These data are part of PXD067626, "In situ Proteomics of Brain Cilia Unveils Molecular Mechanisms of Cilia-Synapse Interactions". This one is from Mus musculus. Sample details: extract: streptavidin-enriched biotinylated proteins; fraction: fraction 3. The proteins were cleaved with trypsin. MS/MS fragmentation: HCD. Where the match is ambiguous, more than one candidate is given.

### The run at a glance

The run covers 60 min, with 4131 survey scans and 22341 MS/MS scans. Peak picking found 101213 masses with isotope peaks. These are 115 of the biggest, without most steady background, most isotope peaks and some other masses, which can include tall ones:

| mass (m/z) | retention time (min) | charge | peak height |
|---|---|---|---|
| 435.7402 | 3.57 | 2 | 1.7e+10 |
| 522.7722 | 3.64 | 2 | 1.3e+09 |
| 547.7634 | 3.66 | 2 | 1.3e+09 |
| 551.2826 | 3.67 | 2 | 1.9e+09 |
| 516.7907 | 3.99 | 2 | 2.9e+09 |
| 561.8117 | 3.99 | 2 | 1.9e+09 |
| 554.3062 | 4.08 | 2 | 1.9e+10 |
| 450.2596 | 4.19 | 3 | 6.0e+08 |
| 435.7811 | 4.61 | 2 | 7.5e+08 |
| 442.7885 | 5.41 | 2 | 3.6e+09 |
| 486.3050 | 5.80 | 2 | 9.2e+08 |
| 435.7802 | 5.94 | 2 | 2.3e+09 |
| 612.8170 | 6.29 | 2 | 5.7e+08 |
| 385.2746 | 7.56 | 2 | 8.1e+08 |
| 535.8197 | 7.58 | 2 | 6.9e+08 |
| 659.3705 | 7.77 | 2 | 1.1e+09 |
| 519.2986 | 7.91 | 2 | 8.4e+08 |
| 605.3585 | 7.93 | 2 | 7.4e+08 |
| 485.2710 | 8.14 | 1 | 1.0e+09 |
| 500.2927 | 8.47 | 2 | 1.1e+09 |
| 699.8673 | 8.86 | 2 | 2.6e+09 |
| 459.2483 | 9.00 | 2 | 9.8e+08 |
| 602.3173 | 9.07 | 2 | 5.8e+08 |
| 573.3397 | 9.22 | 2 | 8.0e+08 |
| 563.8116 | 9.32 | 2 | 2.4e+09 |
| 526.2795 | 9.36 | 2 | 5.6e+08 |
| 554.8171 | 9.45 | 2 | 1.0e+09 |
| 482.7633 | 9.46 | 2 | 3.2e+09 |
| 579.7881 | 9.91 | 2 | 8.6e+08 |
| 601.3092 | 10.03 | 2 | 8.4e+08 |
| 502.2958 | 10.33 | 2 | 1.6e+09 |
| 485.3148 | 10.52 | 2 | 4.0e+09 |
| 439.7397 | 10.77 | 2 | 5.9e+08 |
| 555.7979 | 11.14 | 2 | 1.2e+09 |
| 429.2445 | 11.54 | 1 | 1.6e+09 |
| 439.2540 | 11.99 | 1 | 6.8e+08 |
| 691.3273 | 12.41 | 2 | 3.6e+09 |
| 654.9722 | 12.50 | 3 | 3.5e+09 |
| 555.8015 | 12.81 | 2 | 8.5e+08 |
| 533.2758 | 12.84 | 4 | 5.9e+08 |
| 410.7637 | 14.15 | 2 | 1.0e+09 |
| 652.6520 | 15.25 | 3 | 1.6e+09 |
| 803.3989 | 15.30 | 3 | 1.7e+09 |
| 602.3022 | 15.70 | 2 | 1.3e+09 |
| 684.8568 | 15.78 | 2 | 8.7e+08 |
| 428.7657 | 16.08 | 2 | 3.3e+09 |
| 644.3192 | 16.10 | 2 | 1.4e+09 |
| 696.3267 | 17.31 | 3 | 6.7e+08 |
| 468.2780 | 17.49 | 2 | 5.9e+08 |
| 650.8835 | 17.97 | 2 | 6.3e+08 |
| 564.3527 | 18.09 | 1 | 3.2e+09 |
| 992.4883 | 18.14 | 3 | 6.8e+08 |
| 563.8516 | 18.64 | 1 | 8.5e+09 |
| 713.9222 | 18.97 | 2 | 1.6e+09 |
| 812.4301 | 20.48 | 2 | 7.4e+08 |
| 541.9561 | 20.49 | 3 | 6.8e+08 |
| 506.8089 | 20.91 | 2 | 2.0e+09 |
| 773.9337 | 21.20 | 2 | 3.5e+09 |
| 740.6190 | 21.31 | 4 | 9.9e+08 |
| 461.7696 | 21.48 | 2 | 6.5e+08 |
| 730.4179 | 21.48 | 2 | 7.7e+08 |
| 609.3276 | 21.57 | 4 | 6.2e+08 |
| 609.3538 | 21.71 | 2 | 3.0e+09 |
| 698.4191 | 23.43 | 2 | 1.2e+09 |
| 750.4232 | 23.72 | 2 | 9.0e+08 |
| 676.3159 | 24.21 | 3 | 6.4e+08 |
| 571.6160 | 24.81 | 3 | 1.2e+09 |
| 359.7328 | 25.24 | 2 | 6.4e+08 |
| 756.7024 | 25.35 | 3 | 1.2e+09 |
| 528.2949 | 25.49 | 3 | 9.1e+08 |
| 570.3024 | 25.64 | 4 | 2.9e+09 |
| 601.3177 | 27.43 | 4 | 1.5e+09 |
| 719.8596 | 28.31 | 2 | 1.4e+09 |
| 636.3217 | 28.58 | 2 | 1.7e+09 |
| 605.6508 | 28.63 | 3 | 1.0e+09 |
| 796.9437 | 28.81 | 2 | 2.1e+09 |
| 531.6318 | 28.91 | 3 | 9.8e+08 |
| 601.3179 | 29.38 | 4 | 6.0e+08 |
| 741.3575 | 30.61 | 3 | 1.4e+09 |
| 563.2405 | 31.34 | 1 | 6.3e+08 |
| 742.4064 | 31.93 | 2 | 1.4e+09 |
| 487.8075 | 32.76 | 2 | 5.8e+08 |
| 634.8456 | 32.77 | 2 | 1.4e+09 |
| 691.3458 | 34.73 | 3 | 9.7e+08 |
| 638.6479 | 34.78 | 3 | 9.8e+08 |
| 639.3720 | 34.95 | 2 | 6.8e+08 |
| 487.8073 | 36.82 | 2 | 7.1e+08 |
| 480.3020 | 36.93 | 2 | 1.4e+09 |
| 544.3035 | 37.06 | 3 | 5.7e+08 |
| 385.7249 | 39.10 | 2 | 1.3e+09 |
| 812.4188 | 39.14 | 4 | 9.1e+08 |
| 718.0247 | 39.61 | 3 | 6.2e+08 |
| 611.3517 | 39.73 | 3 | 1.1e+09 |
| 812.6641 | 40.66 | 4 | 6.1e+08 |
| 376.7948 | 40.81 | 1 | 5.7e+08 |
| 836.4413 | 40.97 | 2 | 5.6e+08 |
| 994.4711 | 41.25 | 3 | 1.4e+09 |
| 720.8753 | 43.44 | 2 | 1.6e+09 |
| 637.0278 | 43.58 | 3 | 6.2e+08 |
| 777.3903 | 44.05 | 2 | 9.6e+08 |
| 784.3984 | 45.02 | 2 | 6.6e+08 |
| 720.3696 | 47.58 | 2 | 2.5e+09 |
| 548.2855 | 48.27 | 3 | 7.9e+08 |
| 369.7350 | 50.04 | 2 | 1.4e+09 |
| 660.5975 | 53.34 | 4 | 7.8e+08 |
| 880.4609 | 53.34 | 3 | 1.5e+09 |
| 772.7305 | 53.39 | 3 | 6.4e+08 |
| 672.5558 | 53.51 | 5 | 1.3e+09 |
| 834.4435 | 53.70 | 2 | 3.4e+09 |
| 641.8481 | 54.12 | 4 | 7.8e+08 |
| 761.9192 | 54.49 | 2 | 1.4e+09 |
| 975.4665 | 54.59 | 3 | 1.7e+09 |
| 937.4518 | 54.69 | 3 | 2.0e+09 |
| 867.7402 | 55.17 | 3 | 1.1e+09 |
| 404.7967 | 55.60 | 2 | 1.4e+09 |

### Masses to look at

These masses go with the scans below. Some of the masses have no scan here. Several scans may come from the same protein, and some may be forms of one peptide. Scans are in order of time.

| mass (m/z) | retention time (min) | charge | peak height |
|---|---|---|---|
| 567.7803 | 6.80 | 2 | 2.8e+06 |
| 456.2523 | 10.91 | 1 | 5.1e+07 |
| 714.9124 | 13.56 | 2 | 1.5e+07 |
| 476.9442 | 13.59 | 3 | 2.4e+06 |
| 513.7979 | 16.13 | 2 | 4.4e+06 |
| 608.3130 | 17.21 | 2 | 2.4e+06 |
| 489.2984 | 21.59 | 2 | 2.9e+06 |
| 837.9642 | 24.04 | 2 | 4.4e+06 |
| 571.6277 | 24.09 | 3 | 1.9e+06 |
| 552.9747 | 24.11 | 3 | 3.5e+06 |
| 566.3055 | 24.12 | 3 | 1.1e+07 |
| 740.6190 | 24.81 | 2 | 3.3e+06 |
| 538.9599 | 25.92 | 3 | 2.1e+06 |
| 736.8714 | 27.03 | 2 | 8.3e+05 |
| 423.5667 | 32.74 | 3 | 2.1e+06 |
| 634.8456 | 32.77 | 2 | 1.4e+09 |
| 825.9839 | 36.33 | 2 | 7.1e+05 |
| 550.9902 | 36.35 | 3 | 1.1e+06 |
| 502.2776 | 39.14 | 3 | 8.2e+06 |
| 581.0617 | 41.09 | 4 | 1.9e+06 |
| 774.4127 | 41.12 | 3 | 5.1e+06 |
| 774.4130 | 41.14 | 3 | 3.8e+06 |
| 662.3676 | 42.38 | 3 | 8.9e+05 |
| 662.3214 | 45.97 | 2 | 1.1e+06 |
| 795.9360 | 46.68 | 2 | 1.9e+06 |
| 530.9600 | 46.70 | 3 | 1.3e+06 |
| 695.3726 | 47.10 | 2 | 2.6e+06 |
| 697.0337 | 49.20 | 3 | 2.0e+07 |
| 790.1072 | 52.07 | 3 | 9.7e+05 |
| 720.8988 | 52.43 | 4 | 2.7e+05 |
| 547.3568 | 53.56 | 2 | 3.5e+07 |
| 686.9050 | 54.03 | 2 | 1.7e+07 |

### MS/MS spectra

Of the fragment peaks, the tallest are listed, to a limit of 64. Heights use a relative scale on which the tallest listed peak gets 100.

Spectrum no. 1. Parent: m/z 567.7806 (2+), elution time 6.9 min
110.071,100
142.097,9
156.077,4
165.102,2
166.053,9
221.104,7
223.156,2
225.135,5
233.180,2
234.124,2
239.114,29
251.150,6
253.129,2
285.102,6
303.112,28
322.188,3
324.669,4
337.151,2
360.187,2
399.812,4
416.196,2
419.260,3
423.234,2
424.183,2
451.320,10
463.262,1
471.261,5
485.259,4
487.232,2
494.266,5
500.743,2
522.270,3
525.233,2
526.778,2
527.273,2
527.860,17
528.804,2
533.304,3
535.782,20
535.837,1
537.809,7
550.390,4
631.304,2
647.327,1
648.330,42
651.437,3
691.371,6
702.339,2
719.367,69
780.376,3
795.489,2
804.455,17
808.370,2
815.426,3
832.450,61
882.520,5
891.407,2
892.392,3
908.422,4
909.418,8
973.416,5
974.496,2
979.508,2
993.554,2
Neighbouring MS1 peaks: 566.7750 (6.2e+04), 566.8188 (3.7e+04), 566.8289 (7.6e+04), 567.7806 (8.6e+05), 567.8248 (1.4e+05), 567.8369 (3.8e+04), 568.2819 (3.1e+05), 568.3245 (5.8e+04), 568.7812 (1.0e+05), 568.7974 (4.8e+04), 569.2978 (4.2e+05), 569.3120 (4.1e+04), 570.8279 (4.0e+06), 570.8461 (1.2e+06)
Potential peptides:
1. (tmtpro)-NNDALHM(ox) 99%
Protein: Unconventional myosin-VI (Myo6, Q64331)
Fragment matches: {"Imm-H": 110.071, "y1": 166.053, "internal LH-CO": 223.156, "y2-CH4SO": 239.114, "internal LH": 251.150, "y2-H2O": 285.102, "y2": 303.112, "internal ALH": 322.188, "y3": 416.196, "b1": 419.260, "y4-CH4SO": 423.234, "b6 2+": 485.259, "y4": 487.232, "b2": 533.304, "parent-CH4SO 2+": 535.782, "b3-NH3": 631.304, "b3": 648.330, "a4": 691.371, "b4-NH3": 702.339, "b4": 719.367, "a5": 804.455, "b5-NH3": 815.426, "b5": 832.450}

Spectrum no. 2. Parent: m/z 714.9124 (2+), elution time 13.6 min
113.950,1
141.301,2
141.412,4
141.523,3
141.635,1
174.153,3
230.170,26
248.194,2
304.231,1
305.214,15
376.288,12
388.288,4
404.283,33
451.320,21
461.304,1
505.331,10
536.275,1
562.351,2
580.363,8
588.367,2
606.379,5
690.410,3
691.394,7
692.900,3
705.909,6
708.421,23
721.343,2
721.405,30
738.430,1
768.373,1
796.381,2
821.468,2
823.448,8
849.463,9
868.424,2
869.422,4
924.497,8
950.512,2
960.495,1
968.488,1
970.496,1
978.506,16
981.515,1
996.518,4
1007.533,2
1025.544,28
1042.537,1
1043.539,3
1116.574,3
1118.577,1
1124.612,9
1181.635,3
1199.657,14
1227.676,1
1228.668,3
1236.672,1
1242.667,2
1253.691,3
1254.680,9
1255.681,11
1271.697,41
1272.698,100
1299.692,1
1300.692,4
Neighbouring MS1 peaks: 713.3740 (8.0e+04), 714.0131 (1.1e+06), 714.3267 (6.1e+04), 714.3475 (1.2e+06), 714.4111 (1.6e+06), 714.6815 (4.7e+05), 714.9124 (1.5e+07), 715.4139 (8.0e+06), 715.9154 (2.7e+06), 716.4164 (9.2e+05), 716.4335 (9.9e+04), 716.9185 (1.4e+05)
Potential peptides:
1. (tmtpro)-VTTDQEK(tmtpro) 99%
Protein: Microtubule-associated protein 2 (Map2, P20357)
Fragment matches: {"whole tag": 305.214, "a1": 376.288, "b1": 404.283, "y1": 451.320, "b2": 505.331, "y2-H2O": 562.351, "y2": 580.363, "b3-H2O": 588.367, "b3": 606.379, "y3-H2O": 690.410, "y3-NH3": 691.394, "parent-H2O 2+": 705.909, "y3": 708.421, "b4": 721.405, "a5": 821.468, "y4": 823.448, "b5": 849.463, "y5": 924.497, "a6": 950.512, "b6-H2O": 960.495, "b6": 978.506, "y6-H2O": 1007.533, "y6": 1025.544}

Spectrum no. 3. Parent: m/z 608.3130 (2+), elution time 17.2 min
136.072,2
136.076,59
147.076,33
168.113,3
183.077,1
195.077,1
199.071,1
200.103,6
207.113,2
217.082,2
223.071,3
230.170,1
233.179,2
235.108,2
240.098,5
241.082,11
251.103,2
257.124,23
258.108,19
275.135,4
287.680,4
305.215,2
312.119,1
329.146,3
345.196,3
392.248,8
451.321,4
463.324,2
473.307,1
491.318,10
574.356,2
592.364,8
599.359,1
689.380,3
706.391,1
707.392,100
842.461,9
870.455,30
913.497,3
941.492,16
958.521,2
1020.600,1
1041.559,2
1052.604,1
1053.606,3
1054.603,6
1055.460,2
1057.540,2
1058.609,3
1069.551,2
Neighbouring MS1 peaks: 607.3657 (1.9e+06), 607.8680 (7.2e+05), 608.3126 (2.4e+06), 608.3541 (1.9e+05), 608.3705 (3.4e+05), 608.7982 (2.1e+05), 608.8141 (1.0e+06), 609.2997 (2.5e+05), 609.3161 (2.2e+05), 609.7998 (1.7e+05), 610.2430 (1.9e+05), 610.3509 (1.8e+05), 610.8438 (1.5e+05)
Potential peptides:
1. (tmtpro)-SVTDYAQQ 99%
Protein: a variant or close relative of Unconventional myosin-VI (Myo6, Q64331)
Fragment matches: {"Imm-Y": 136.076, "y1": 147.076, "internal TD-H2O": 199.071, "internal AQ": 200.103, "internal YA-CO": 207.113, "internal TD": 217.082, "internal YA": 235.108, "y2-H2O": 257.124, "y2-NH3": 258.108, "y2": 275.135, "whole tag": 305.215, "y3-NH3": 329.146, "b1": 392.248, "a2": 463.324, "b2-H2O": 473.307, "b2": 491.318, "b3-H2O": 574.356, "b3": 592.364, "b4-H2O": 689.380, "b4": 707.392, "a5": 842.461, "b5": 870.455, "a6": 913.497, "b6": 941.492, "a7": 1041.559, "b7": 1069.551}

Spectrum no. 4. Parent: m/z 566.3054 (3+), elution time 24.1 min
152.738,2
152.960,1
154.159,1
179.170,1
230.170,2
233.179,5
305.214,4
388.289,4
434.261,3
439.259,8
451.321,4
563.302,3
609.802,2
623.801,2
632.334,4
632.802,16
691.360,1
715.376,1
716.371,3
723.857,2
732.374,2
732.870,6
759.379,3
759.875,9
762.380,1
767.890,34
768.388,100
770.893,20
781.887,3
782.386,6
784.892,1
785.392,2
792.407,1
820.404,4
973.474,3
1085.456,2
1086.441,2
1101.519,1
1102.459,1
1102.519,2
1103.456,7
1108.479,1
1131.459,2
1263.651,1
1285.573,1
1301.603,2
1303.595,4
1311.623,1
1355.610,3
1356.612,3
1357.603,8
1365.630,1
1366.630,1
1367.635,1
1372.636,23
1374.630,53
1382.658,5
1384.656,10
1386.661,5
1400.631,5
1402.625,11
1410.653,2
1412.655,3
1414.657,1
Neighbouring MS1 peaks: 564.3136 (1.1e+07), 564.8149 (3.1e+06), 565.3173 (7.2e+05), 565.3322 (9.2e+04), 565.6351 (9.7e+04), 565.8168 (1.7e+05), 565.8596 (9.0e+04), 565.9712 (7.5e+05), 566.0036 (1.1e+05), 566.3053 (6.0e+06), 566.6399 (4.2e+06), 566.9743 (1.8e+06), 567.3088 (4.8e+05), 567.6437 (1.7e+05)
Potential peptides: unidentified

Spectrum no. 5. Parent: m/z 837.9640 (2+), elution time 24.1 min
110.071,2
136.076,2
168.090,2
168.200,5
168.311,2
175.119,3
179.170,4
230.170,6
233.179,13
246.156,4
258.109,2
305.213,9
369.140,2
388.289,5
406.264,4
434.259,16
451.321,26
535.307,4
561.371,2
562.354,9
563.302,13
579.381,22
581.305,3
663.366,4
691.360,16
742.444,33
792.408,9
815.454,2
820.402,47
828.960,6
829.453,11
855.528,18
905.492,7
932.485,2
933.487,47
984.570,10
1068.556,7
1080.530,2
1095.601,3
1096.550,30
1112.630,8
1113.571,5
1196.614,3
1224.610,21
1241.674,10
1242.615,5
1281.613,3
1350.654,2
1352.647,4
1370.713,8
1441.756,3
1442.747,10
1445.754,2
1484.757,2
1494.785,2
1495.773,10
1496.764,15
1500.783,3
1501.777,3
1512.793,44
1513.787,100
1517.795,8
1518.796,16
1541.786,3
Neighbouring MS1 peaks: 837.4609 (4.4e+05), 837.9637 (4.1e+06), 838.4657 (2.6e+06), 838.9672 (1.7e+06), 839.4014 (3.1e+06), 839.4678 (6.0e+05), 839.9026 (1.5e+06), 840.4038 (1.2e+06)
Potential peptides:
1. (tmtpro)-EEQELYQK(tmtpro) 99%
Protein: Unconventional myosin-VI (Myo6, Q64331)
Fragment matches: {"Imm-Y": 136.076, "internal EQ": 258.109, "whole tag": 305.213, "a1": 406.264, "b1": 434.259, "y1": 451.321, "a2": 535.307, "y2-H2O": 561.371, "y2-NH3": 562.354, "b2": 563.302, "y2": 579.381, "a3": 663.366, "b3": 691.360, "y3": 742.444, "a4": 792.408, "b4": 820.402, "parent-H2O 2+": 828.960, "parent-NH3 2+": 829.453, "y4": 855.528, "a5": 905.492, "b5": 933.487, "y5": 984.570, "a6": 1068.556, "y6-NH3": 1095.601, "b6": 1096.550, "y6": 1112.630, "a7": 1196.614, "b7": 1224.610, "y7": 1241.674}

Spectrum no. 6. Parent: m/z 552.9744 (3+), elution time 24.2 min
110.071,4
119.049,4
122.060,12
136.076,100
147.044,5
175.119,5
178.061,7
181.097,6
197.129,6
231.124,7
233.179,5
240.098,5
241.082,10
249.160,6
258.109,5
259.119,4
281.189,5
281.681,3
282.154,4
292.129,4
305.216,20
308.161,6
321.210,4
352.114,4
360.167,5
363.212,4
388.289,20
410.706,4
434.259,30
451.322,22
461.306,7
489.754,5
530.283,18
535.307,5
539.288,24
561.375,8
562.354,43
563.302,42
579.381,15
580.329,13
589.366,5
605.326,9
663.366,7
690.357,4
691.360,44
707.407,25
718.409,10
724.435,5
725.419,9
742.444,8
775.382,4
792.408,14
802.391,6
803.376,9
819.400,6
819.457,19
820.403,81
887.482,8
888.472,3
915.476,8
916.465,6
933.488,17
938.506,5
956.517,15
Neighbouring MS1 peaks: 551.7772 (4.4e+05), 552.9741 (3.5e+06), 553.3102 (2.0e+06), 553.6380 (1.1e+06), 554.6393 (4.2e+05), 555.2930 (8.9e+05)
Potential peptides: no peptide assigned

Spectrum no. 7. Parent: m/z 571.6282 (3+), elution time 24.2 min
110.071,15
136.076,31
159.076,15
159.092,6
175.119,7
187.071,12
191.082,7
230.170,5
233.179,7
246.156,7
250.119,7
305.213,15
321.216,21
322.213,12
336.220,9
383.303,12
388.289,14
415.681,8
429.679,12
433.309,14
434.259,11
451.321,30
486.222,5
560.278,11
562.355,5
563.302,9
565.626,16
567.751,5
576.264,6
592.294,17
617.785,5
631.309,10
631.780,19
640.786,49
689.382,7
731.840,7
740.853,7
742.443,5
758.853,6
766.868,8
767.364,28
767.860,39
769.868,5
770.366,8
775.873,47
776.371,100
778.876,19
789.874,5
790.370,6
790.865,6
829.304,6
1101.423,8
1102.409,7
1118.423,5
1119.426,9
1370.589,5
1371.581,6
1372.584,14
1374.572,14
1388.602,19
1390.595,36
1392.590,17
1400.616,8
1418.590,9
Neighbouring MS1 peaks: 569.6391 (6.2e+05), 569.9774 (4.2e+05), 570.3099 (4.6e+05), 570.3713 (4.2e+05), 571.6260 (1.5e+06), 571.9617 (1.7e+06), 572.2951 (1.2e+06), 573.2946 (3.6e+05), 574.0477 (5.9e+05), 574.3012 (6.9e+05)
Potential peptides:
1. (tmtpro)-EEQELYQK(tmtpro) and a calcium ion in place of two protons (+37.947 Da), position not fixed by the fragments 30%
Protein: Unconventional myosin-VI (Myo6, Q64331), if the peptide is right
Fragment matches: {"Imm-Y": 136.076, "whole tag": 305.213, "y1-H2O": 433.309, "b1": 434.259, "y1": 451.321, "y2-NH3": 562.355, "b2": 563.302, "parent-H2O 3+": 565.626, "y7-H2O 2+": 631.309, "y3": 742.443}

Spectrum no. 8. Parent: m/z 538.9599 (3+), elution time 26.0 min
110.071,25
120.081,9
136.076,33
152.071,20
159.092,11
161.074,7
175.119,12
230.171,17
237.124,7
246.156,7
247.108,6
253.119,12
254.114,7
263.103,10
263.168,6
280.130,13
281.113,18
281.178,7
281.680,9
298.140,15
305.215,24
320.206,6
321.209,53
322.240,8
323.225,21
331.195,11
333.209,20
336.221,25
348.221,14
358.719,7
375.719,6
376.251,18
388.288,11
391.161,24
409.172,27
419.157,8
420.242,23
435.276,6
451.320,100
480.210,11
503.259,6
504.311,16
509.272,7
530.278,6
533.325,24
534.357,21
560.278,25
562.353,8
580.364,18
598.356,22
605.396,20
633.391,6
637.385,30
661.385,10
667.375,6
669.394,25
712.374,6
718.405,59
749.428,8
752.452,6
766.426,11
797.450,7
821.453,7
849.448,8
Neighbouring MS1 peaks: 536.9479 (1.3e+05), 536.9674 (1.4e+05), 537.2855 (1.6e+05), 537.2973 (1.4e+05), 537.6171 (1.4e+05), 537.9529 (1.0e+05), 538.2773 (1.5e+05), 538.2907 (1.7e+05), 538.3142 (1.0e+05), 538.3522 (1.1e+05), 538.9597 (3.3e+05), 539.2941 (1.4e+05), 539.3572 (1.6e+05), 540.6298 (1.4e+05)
Potential peptides:
1. (tmtpro)-DLQGMEGEK(tmtpro) 99%
Protein: Microtubule-associated protein 2 (Map2, P20357)
Fragment matches: {"y2-H2O 2+": 281.680, "whole tag": 305.215, "b1": 420.242, "y1": 451.320, "b2": 533.325, "y2-H2O": 562.353, "y2": 580.364, "a3": 633.391, "y3": 637.385, "b3": 661.385, "b4": 718.405, "y4": 766.426, "a5": 821.453, "b5": 849.448}

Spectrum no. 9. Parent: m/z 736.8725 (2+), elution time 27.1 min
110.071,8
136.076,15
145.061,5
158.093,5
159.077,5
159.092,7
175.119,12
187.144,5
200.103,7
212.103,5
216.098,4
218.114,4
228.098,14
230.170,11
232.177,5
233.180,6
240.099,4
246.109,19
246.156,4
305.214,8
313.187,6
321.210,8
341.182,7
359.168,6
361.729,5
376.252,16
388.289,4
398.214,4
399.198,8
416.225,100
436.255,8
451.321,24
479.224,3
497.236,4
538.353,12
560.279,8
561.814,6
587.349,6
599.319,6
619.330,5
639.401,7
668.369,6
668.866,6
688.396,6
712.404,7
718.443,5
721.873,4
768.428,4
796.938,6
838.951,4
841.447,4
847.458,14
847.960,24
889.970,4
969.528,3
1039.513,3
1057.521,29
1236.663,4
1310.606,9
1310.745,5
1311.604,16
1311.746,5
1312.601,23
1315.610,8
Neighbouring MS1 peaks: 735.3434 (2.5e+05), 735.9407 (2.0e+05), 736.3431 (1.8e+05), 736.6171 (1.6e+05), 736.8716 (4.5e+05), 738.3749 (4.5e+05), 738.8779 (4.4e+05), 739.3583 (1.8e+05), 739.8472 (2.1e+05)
Potential peptides:
1. (tmtpro)-MYLETDPSGR 98%
Protein: Scinderin (Scin, Q60604)
Fragment matches: {"Imm-Y": 136.076, "y1-NH3": 158.093, "y1": 175.119, "whole tag": 305.214, "y4-H2O": 398.214, "y4-NH3": 399.198, "y4": 416.225, "b1": 436.255, "b2": 599.319, "b3": 712.404, "b4": 841.447, "b6-H2O": 1039.513, "b6": 1057.521}

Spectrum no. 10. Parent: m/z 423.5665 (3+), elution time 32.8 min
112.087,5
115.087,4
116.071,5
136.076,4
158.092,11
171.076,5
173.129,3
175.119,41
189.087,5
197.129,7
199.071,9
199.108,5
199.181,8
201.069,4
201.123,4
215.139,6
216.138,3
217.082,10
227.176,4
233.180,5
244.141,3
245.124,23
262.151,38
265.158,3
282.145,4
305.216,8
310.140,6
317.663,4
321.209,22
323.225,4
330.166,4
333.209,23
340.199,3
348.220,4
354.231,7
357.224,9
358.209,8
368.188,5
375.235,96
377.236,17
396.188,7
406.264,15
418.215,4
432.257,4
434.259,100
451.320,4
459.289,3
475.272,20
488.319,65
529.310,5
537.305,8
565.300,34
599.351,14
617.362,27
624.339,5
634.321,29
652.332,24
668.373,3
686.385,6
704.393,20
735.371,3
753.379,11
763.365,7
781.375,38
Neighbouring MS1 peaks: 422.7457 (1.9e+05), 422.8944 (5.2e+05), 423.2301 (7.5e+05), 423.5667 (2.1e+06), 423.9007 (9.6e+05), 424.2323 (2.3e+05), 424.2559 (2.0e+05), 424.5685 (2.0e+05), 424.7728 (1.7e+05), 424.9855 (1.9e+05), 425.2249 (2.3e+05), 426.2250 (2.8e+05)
Potential peptides:
1. (tmtpro)-EMSEILSR 99%
Protein: a variant or close relative of Unconventional myosin-VI (Myo6, Q64331)
Fragment matches: {"Imm-R-NH3": 112.087, "y1-NH3": 158.092, "internal LS-CO": 173.129, "y1": 175.119, "internal SE-CO": 189.087, "internal SE-H2O": 199.071, "internal IL-CO": 199.181, "internal LS": 201.123, "internal SE": 217.082, "internal IL": 227.176, "y2-H2O": 244.141, "y2-NH3": 245.124, "y2": 262.151, "whole tag": 305.216, "internal SEI": 330.166, "y3-H2O": 357.224, "y3-NH3": 358.209, "y3": 375.235, "a1": 406.264, "b1": 434.259, "y4": 488.319, "a2": 537.305, "b2": 565.300, "y5-H2O": 599.351, "y5": 617.362, "a3": 624.339, "b3-H2O": 634.321, "b3": 652.332, "y6-H2O": 686.385, "y6": 704.393, "a4": 753.379, "b4-H2O": 763.365, "b4": 781.375}

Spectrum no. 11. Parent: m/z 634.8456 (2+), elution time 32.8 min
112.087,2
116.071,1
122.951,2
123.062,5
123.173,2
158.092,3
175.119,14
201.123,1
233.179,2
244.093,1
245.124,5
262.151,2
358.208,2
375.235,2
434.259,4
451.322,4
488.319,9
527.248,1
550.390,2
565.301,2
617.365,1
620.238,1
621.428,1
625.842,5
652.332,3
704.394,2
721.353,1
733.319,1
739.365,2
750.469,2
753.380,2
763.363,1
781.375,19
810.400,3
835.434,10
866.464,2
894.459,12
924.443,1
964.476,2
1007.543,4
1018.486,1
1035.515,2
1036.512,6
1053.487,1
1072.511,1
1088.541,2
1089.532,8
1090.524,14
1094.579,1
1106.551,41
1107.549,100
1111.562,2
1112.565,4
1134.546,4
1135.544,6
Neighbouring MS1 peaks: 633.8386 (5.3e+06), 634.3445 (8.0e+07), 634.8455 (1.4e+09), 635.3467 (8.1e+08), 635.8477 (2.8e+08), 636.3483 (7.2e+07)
Same neutral mass as scan 10, in a different charge state and at about the same time. Recurring here: that scan's b3, b4, y1, y2, y3, y4, y5 and y6.
Potential peptides:
1. (tmtpro)-EMSEILSR 99%
Protein: a variant or close relative of Unconventional myosin-VI (Myo6, Q64331)
Fragment matches: {"Imm-R-NH3": 112.087, "y1-NH3": 158.092, "y1": 175.119, "y2-NH3": 245.124, "y2": 262.151, "y3-NH3": 358.208, "y3": 375.235, "b1": 434.259, "y4": 488.319, "b2": 565.301, "y5": 617.365, "parent-H2O 2+": 625.842, "b3": 652.332, "y6": 704.394, "a4": 753.380, "b4-H2O": 763.363, "b4": 781.375, "y7": 835.434, "a5": 866.464, "b5": 894.459, "b6": 1007.543, "b7": 1094.579}

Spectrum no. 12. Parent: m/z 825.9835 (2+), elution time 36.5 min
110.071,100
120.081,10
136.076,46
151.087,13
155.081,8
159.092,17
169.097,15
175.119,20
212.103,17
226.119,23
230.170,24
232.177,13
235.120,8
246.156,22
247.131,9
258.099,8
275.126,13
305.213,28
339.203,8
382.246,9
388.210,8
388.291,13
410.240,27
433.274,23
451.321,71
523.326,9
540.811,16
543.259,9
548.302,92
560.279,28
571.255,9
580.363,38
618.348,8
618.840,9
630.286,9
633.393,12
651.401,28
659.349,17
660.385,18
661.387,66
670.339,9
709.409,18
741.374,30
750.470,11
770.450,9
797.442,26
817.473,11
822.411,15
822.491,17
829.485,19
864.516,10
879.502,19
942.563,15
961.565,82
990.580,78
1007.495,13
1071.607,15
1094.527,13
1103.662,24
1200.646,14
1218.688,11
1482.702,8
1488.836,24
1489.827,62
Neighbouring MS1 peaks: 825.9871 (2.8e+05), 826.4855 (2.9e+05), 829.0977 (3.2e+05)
Potential peptides:
1. (tmtpro)-QDLPALEEK(tmtpro) 99%
Protein: Heat shock 70 kDa protein 4 (Hspa4, Q61316)
Fragment matches: {"whole tag": 305.213, "b1": 433.274, "y1": 451.321, "b2": 548.302, "y2": 580.363, "a3": 633.393, "b3": 661.387, "y3": 709.409, "parent-NH3 2+": 817.473, "y4": 822.491, "b5": 829.485, "b6": 942.563, "y6": 990.580, "b7": 1071.607, "y7": 1103.662, "b8": 1200.646, "y8": 1218.688}

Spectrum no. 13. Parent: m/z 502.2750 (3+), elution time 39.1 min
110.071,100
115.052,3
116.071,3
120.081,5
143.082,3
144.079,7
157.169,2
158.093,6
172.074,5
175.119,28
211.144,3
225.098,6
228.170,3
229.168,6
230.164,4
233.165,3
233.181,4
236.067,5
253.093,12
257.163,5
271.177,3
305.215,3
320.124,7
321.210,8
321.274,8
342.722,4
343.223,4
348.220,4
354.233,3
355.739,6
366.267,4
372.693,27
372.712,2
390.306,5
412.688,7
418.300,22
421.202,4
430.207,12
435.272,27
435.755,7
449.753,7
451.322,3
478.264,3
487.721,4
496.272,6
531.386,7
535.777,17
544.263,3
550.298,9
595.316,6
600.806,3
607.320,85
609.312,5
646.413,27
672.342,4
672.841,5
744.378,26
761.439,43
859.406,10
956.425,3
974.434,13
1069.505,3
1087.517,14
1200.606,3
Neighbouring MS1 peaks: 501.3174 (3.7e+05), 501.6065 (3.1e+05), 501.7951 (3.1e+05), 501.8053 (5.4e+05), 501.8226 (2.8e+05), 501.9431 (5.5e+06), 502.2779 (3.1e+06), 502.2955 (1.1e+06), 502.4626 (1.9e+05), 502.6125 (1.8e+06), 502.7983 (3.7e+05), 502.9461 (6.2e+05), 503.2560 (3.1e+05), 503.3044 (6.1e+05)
Potential peptides:
1. (tmtpro)-LLDDHGDFIR 99%
Protein: Unconventional myosin-VI (Myo6, Q64331)
Fragment matches: {"Imm-H": 110.071, "Imm-F": 120.081, "y1-NH3": 158.093, "y1": 175.119, "internal DH-CO": 225.098, "internal DH": 253.093, "y2-NH3": 271.177, "whole tag": 305.215, "internal GDF": 320.124, "y6 2+": 372.693, "a1": 390.306, "b1": 418.300, "y7-H2O 2+": 421.202, "y7 2+": 430.207, "y3": 435.272, "b5 2+": 449.753, "b6 2+": 478.264, "y8 2+": 487.721, "parent-H2O 3+": 496.272, "b2": 531.386, "b7 2+": 535.777, "y9 2+": 544.263, "y4": 550.298, "y5": 607.320, "b8 2+": 609.312, "b3": 646.413, "y6": 744.378, "b4": 761.439, "y7": 859.406, "y8-H2O": 956.425, "y8": 974.434, "y9-H2O": 1069.505, "y9": 1087.517}

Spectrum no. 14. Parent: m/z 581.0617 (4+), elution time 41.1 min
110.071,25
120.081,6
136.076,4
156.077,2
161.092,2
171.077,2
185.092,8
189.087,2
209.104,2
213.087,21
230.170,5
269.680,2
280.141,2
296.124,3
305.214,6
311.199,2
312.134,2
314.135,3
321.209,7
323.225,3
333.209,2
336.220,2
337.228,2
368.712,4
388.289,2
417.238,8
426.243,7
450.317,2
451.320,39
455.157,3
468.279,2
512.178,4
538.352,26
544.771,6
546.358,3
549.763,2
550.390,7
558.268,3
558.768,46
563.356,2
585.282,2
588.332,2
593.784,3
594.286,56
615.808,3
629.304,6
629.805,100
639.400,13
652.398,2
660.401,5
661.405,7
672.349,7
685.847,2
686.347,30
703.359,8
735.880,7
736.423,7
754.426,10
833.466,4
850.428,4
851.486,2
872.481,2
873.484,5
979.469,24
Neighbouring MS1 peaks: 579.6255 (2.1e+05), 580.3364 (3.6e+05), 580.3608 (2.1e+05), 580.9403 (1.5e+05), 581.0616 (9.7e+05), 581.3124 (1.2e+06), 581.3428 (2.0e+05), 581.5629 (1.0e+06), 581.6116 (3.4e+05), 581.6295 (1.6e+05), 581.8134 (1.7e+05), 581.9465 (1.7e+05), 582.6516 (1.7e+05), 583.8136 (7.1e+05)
Potential peptides:
1. (tmtpro)-PGEDFEHAALVPDTSK(tmtpro) 99%
Protein: Microtubule-associated protein 2 (Map2, P20357)
Fragment matches: {"Imm-H": 110.071, "Imm-F": 120.081, "internal TS-CO": 161.092, "internal TS-H2O": 171.077, "internal PD-CO": 185.092, "internal TS": 189.087, "internal HA": 209.104, "internal PD": 213.087, "y2 2+": 269.680, "internal HAA": 280.141, "internal PDT-H2O": 296.124, "whole tag": 305.214, "y3-H2O 2+": 311.199, "internal PDT": 314.135, "y4-H2O 2+": 368.712, "y5-H2O 2+": 417.238, "y5 2+": 426.243, "y1": 451.320, "y2": 538.352, "b7-H2O 2+": 549.763, "b7 2+": 558.768, "b8-H2O 2+": 585.282, "b3": 588.332, "b8 2+": 594.286, "b9 2+": 629.805, "y3": 639.400, "b10 2+": 686.347, "b4": 703.359, "b11 2+": 735.880, "y4-H2O": 736.423, "y4": 754.426, "y5-H2O": 833.466, "b5": 850.428, "y5": 851.486, "b6": 979.469}

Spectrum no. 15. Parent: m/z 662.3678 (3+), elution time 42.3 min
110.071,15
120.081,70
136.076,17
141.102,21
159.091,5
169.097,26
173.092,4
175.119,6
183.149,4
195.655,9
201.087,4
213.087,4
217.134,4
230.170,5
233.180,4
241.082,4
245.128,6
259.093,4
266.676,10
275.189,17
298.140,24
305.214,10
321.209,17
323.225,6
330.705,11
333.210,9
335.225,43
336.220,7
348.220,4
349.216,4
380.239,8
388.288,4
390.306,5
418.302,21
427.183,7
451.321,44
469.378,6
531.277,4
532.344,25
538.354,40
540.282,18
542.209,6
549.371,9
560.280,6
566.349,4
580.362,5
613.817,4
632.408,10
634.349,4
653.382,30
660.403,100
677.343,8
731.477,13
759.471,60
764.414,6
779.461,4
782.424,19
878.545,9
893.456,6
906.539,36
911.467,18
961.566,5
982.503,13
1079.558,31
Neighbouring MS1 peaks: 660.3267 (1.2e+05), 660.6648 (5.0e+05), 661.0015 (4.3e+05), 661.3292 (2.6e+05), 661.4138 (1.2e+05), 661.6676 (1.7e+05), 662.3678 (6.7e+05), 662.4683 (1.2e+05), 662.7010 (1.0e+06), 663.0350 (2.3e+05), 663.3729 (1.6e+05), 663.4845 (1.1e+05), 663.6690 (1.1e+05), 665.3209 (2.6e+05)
Potential peptides:
1. (tmtpro)-INQVFPAEEDSK(tmtpro) 99%
Protein: Unconventional myosin-VI (Myo6, Q64331)
Fragment matches: {"Imm-F": 120.081, "internal PA-CO": 141.102, "internal PA": 169.097, "internal AE-CO": 173.092, "internal AE": 201.087, "internal FP-CO": 217.134, "internal EE-H2O": 241.082, "internal FP": 245.128, "internal EE": 259.093, "internal PAE": 298.140, "whole tag": 305.214, "a1": 390.306, "b1": 418.302, "internal PAEE": 427.183, "y1": 451.321, "y7-H2O 2+": 531.277, "b2": 532.344, "y2": 538.354, "y7 2+": 540.282, "internal PAEED": 542.209, "y8 2+": 613.817, "a3": 632.408, "y3": 653.382, "b3": 660.403, "a4": 731.477, "b4": 759.471, "y4-H2O": 764.414, "y4": 782.424, "a5": 878.545, "y5-H2O": 893.456, "b5": 906.539, "y5": 911.467, "y6": 982.503, "y7": 1079.558}

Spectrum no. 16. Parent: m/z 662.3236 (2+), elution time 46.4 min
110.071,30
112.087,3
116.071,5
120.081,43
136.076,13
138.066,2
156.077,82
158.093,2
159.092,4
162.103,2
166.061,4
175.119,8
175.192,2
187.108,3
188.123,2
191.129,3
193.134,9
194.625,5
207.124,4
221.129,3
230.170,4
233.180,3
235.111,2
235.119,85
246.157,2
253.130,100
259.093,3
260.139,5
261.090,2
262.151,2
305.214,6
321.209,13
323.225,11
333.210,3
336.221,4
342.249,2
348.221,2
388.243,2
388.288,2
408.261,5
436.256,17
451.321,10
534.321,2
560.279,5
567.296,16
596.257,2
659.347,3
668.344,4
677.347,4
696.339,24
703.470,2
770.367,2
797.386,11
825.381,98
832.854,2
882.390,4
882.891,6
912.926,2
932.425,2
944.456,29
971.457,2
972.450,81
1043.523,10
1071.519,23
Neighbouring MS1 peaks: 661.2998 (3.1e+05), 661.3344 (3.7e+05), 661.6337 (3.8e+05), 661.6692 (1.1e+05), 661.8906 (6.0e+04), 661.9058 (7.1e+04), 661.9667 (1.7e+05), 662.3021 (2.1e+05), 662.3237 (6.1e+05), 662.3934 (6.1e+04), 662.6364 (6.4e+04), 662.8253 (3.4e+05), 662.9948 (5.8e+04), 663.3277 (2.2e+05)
Potential peptides:
1. (tmtpro)-MMEEFVPH 99%
Protein: Nck-associated protein 1 (Nckap1, P28660)
Fragment matches: {"Imm-H": 110.071, "Imm-F": 120.081, "y1-H2O": 138.066, "y1": 156.077, "y2-H2O": 235.119, "y2": 253.130, "internal EE": 259.093, "internal ME": 261.090, "whole tag": 305.214, "a1": 408.261, "b1": 436.256, "b2": 567.296, "a3": 668.344, "b3": 696.339, "a4": 797.386, "b4": 825.381, "a5": 944.456, "b5": 972.450, "a6": 1043.523, "b6": 1071.519}

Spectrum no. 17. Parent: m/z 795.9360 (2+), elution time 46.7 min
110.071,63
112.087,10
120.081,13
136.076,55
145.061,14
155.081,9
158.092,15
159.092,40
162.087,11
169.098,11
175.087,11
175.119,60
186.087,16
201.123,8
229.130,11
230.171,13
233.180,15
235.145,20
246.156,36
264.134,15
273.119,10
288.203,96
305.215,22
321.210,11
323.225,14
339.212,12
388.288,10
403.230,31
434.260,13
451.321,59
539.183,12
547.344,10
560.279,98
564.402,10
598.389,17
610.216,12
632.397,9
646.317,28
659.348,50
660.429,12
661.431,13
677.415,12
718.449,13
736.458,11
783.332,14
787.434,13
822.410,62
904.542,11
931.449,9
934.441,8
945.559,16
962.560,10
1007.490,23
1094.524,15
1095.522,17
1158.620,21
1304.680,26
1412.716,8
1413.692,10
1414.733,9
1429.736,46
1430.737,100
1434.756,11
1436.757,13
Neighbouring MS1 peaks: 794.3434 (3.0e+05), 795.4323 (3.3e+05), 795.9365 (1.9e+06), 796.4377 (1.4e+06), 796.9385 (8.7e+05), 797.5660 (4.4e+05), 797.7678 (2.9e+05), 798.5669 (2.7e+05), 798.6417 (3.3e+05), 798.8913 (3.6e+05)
Potential peptides:
1. (tmtpro)-ELLGLDQDDLR 99%
Protein: Unconventional myosin-VI (Myo6, Q64331)
Fragment matches: {"Imm-R-NH3": 112.087, "y1-NH3": 158.092, "y1": 175.119, "y2": 288.203, "whole tag": 305.215, "y3": 403.230, "b1": 434.260, "b2": 547.344, "y5": 646.317, "b3": 660.429, "y8": 931.449, "b6": 945.559}

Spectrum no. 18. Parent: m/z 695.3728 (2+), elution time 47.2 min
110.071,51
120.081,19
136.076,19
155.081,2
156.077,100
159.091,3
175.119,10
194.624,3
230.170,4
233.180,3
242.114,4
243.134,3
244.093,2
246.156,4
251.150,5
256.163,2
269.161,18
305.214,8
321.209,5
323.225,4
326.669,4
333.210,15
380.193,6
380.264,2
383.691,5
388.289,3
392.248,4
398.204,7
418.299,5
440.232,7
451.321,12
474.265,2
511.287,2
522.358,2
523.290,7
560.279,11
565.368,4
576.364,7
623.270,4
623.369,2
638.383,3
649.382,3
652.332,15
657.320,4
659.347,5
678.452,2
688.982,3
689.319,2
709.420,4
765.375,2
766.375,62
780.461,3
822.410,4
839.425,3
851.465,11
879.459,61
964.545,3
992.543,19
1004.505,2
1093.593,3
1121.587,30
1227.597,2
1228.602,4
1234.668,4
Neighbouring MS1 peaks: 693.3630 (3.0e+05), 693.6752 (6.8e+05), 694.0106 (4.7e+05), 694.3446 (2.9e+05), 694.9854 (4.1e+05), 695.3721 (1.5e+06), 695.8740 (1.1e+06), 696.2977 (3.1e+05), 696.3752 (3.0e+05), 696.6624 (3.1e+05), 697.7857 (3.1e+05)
Potential peptides:
1. (tmtpro)-SMENLIELH 99%
Protein: Tubby-related protein 3 (Tulp3, O88413)
Fragment matches: {"Imm-H": 110.071, "y1": 156.077, "internal IE": 243.134, "internal EN": 244.093, "y2-H2O": 251.150, "y2": 269.161, "whole tag": 305.214, "y3-H2O": 380.193, "b1": 392.248, "y3": 398.204, "y4": 511.287, "b2": 523.290, "b3": 652.332, "b4": 766.375, "a5": 851.465, "b5": 879.459, "a6": 964.545, "b6": 992.543, "a7": 1093.593, "b7": 1121.587, "b8": 1234.668}

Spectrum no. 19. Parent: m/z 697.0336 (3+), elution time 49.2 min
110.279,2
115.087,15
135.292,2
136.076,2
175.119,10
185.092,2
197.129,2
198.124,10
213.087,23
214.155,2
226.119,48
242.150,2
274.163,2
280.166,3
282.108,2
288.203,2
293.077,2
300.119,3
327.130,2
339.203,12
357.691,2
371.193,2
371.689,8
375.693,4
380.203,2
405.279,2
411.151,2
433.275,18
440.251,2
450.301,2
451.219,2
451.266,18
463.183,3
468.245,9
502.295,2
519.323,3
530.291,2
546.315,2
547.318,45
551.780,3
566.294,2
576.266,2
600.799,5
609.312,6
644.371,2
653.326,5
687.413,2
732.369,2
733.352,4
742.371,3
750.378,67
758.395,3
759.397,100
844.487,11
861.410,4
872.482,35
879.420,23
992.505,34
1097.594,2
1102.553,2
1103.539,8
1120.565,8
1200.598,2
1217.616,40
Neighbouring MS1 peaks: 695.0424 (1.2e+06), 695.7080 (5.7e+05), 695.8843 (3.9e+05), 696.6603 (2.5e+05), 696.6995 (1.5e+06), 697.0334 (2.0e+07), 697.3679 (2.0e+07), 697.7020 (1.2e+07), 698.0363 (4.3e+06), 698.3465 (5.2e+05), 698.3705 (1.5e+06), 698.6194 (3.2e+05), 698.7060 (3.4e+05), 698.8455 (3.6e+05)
Potential peptides:
1. (tmtpro)-QNPDIPQLEPSDYLR 99%
Protein: Peroxisomal bifunctional enzyme (Ehhadh, Q9DBM2)
Fragment matches: {"Imm-Y": 136.076, "y1": 175.119, "internal PS": 185.092, "internal PQ-CO": 198.124, "internal PD": 213.087, "internal QL-CO": 214.155, "internal PQ": 226.119, "internal QL": 242.150, "internal PSD-H2O": 282.108, "y2": 288.203, "internal PSD": 300.119, "internal NPD": 327.130, "internal IPQ": 339.203, "internal QLE": 371.193, "y6 2+": 375.693, "a1": 405.279, "b1": 433.275, "y3": 451.266, "internal PSDY": 463.183, "internal PQLE": 468.245, "a2": 519.323, "b2-NH3": 530.291, "b2": 547.318, "y9-H2O 2+": 551.780, "y4": 566.294, "internal PSDYL": 576.266, "y10-NH3 2+": 600.799, "y10 2+": 609.312, "b3": 644.371, "y5": 653.326, "y6-H2O": 732.369, "y6-NH3": 733.352, "b4-NH3": 742.371, "y6": 750.378, "b4": 759.397, "a5": 844.487, "y7-H2O": 861.410, "b5": 872.482, "y7": 879.420, "y8": 992.505, "b7": 1097.594, "y9-H2O": 1102.553, "y9-NH3": 1103.539, "y9": 1120.565, "y10-NH3": 1200.598, "y10": 1217.616}

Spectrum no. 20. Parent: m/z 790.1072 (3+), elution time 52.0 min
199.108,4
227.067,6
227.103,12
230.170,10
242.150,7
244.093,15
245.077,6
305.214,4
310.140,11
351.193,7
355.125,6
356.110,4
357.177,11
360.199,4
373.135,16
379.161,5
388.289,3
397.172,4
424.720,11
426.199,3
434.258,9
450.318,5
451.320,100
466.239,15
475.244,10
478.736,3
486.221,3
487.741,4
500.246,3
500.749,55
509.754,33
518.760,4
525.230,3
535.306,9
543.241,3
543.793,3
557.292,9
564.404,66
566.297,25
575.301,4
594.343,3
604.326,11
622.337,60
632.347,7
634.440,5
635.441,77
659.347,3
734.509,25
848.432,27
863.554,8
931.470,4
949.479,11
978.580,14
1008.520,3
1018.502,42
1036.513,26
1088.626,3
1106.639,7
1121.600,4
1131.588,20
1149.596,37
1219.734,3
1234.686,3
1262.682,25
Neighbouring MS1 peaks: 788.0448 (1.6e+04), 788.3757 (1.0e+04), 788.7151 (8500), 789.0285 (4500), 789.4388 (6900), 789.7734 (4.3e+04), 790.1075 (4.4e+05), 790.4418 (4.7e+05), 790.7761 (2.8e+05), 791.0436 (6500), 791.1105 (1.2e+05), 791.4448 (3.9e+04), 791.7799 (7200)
Potential peptides:
1. (tmtpro)-ETSPETSLIQDEVALK(tmtpro) 99%
Protein: Microtubule-associated protein 2 (Map2, P20357)
Fragment matches: {"internal PE-CO": 199.108, "internal DE-H2O": 227.067, "internal PE": 227.103, "internal IQ": 242.150, "internal QD": 244.093, "internal DE": 245.077, "whole tag": 305.214, "internal QDE-H2O": 355.125, "internal IQD": 357.177, "internal QDE": 373.135, "b1": 434.258, "y1": 451.320, "internal IQDE": 486.221, "b2": 535.306, "y2": 564.404, "a3": 594.343, "b3-H2O": 604.326, "b3": 622.337, "y3": 635.441, "y4": 734.509, "b5": 848.432, "y5": 863.554, "b6-H2O": 931.470, "b6": 949.479, "y6": 978.580, "a7": 1008.520, "b7-H2O": 1018.502, "b7": 1036.513, "y7-H2O": 1088.626, "y7": 1106.639, "a8": 1121.600, "b8-H2O": 1131.588, "b8": 1149.596, "a9": 1234.686, "b9": 1262.682}

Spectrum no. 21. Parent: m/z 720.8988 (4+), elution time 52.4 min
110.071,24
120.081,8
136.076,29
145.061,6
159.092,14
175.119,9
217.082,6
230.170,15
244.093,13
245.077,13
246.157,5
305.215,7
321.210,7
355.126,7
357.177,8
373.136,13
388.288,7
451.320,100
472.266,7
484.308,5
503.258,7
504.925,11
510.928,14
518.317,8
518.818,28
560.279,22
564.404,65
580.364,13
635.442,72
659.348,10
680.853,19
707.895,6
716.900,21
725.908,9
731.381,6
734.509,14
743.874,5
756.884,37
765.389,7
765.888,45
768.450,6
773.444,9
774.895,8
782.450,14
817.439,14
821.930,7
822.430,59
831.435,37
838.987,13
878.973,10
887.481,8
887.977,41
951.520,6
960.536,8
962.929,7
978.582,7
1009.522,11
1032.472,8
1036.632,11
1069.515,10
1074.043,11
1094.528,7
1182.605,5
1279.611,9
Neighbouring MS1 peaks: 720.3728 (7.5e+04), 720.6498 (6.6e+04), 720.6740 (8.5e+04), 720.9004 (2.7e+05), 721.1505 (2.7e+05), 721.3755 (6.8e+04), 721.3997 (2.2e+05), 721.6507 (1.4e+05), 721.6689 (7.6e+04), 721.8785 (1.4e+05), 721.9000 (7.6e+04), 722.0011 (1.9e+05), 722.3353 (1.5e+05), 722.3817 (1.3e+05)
Against scan 20, this peptide measures about 512.27 Da heavier. Shared peaks include that scan's y1, y2, y3, y4 and y6.
Potential peptides:
1. (tmtpro)-K(tmtpro)ETS(ph)PETSLIQDEVALK(tmtpro) 98%
Protein: Microtubule-associated protein 2 (Map2, P20357)
Fragment matches: {"internal DE-CO": 217.082, "internal QD": 244.093, "internal DE": 245.077, "whole tag": 305.215, "internal QDE-H2O": 355.126, "internal IQD": 357.177, "internal QDE": 373.136, "y1": 451.320, "b3 2+": 484.308, "b4-H3PO4 2+": 518.818, "y2": 564.404, "y3": 635.442, "b6 2+": 680.853, "b8-H3PO4 2+": 725.908, "b7 2+": 731.381, "y4": 734.509, "b8-H2O 2+": 765.888, "b8 2+": 774.895, "b9-H3PO4 2+": 782.450, "b9-H2O 2+": 822.430, "b9 2+": 831.435, "b10-H3PO4 2+": 838.987, "b10-H2O 2+": 878.973, "b10 2+": 887.977, "b12-H3PO4 2+": 960.536, "y6": 978.582, "b12 2+": 1009.522, "b4-H3PO4": 1036.632, "b13 2+": 1074.043}

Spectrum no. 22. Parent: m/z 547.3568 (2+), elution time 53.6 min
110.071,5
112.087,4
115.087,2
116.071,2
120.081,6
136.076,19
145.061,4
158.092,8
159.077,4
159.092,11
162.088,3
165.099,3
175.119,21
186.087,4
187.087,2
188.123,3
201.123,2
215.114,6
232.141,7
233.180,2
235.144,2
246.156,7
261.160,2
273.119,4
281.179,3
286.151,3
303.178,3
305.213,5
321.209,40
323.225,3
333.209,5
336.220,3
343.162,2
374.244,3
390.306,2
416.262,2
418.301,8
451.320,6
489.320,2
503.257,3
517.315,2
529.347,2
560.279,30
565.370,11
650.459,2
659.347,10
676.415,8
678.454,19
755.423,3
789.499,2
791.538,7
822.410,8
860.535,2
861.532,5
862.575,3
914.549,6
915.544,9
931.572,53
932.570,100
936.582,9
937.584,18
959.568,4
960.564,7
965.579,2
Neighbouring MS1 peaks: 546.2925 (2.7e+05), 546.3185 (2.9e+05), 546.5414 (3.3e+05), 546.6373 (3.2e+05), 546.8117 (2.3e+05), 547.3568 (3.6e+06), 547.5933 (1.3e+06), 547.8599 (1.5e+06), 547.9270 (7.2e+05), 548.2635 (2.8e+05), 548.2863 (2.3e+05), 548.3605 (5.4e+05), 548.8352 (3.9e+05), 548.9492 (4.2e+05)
Potential peptides:
1. (tmtpro)-IFLLAGR 95%
Protein: Tubby-related protein 3 (Tulp3, O88413)
Fragment matches: {"Imm-R-NH3": 112.087, "Imm-F": 120.081, "y1-NH3": 158.092, "y1": 175.119, "y2-NH3": 215.114, "y2": 232.141, "y3-NH3": 286.151, "y3": 303.178, "whole tag": 305.213, "internal FLL": 374.244, "a1": 390.306, "y4": 416.262, "b1": 418.301, "y5": 529.347, "b2": 565.370, "a3": 650.459, "y6": 676.415, "b3": 678.454, "b4": 791.538, "b5": 862.575}

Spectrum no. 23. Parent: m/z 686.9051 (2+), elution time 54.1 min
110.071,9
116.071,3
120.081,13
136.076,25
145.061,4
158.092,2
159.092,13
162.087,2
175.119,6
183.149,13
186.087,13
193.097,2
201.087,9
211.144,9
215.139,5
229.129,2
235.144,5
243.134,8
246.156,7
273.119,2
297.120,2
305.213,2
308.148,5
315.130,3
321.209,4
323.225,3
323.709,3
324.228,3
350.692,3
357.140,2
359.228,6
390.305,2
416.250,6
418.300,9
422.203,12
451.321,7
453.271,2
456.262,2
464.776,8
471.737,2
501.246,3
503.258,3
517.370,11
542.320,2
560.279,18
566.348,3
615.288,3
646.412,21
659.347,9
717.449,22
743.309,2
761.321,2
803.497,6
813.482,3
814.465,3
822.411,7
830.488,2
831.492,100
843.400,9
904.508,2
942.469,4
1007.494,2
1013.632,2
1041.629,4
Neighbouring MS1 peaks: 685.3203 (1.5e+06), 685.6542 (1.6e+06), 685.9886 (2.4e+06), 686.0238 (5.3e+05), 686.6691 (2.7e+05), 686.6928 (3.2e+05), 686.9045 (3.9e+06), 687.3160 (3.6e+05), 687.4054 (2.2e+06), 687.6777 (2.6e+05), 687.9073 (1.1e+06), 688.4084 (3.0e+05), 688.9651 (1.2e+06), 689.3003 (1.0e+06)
Potential peptides:
1. (tmtpro)-IVEANPLLEA 99%
Protein: Unconventional myosin-VI (Myo6, Q64331)
Fragment matches: {"y2-H2O": 201.087, "internal EAN-H2O": 297.120, "whole tag": 305.213, "internal EAN": 315.130, "internal PLL": 324.228, "a1": 390.305, "b1": 418.300, "internal PLLE": 453.271, "b2": 517.370, "y5": 542.320, "b3": 646.412, "b4": 717.449, "a5": 803.497, "b5-H2O": 813.482, "b5-NH3": 814.465, "b5": 831.492, "a7": 1013.632, "b7": 1041.629}

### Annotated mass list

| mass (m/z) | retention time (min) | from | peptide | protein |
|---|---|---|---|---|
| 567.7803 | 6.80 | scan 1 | (tmtpro)-NNDALHM(ox) | Myo6 |
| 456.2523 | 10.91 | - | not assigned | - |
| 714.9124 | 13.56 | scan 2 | (tmtpro)-VTTDQEK(tmtpro) | Map2 |
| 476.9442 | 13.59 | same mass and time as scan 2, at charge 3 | (tmtpro)-VTTDQEK(tmtpro) | Map2 |
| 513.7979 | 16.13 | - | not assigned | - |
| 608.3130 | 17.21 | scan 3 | (tmtpro)-SVTDYAQQ | a variant or close relative of Myo6 |
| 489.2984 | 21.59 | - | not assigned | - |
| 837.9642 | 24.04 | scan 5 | (tmtpro)-EEQELYQK(tmtpro) | Myo6 |
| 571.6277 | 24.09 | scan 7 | (tmtpro)-EEQELYQK(tmtpro), carrying a calcium ion in place of two protons (+37.947 Da) at an undetermined site (only a guess) | Myo6, if the peptide is right |
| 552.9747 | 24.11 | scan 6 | not assigned | - |
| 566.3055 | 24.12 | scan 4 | not assigned | - |
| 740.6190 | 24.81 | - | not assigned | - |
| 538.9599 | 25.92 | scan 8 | (tmtpro)-DLQGMEGEK(tmtpro) | Map2 |
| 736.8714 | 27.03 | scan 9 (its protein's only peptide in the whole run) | (tmtpro)-MYLETDPSGR | Scin (rests on one peptide) |
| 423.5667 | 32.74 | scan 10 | (tmtpro)-EMSEILSR | a variant or close relative of Myo6 |
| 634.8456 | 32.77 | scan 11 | (tmtpro)-EMSEILSR | a variant or close relative of Myo6 |
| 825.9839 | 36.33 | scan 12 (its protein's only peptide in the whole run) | (tmtpro)-QDLPALEEK(tmtpro) | Hspa4 (rests on one peptide) |
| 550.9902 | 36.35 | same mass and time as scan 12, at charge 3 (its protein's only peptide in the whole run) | (tmtpro)-QDLPALEEK(tmtpro) | Hspa4 (rests on one peptide) |
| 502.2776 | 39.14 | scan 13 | (tmtpro)-LLDDHGDFIR | Myo6 |
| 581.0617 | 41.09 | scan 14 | (tmtpro)-PGEDFEHAALVPDTSK(tmtpro) | Map2 |
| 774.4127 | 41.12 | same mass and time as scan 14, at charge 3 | (tmtpro)-PGEDFEHAALVPDTSK(tmtpro) | Map2 |
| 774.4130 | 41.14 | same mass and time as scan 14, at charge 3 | (tmtpro)-PGEDFEHAALVPDTSK(tmtpro) | Map2 |
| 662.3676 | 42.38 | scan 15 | (tmtpro)-INQVFPAEEDSK(tmtpro) | Myo6 |
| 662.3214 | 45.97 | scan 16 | (tmtpro)-MMEEFVPH | Nckap1 |
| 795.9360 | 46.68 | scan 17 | (tmtpro)-ELLGLDQDDLR | Myo6 |
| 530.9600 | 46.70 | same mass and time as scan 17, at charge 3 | (tmtpro)-ELLGLDQDDLR | Myo6 |
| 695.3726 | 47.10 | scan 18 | (tmtpro)-SMENLIELH | Tulp3 |
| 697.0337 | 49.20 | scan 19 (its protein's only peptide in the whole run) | (tmtpro)-QNPDIPQLEPSDYLR | Ehhadh (rests on one peptide) |
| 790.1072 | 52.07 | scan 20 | (tmtpro)-ETSPETSLIQDEVALK(tmtpro) | Map2 |
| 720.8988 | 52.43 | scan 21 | (tmtpro)-K(tmtpro)ETS(ph)PETSLIQDEVALK(tmtpro) | Map2 |
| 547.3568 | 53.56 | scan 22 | (tmtpro)-IFLLAGR | Tulp3 |
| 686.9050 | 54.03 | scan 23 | (tmtpro)-IVEANPLLEA | Myo6 |

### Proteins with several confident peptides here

- Scans 1, 3, 5, 10, 11, 13, 15, 17 and 23: 8 peptides of Unconventional myosin-VI (Myo6, Q64331) or of its close relatives. Scan 7 may belong here too.
- Scans 2, 8, 14, 20 and 21: 5 peptides of Microtubule-associated protein 2 (Map2, P20357). These scans cover residues 188-203, 210-218, 412-418 and 1158-1174 of its 1828 residues.
- Scans 18 and 22: 2 peptides of Tubby-related protein 3 (Tulp3, O88413). These scans cover residues 251-257 and 372-380 of its 460 residues.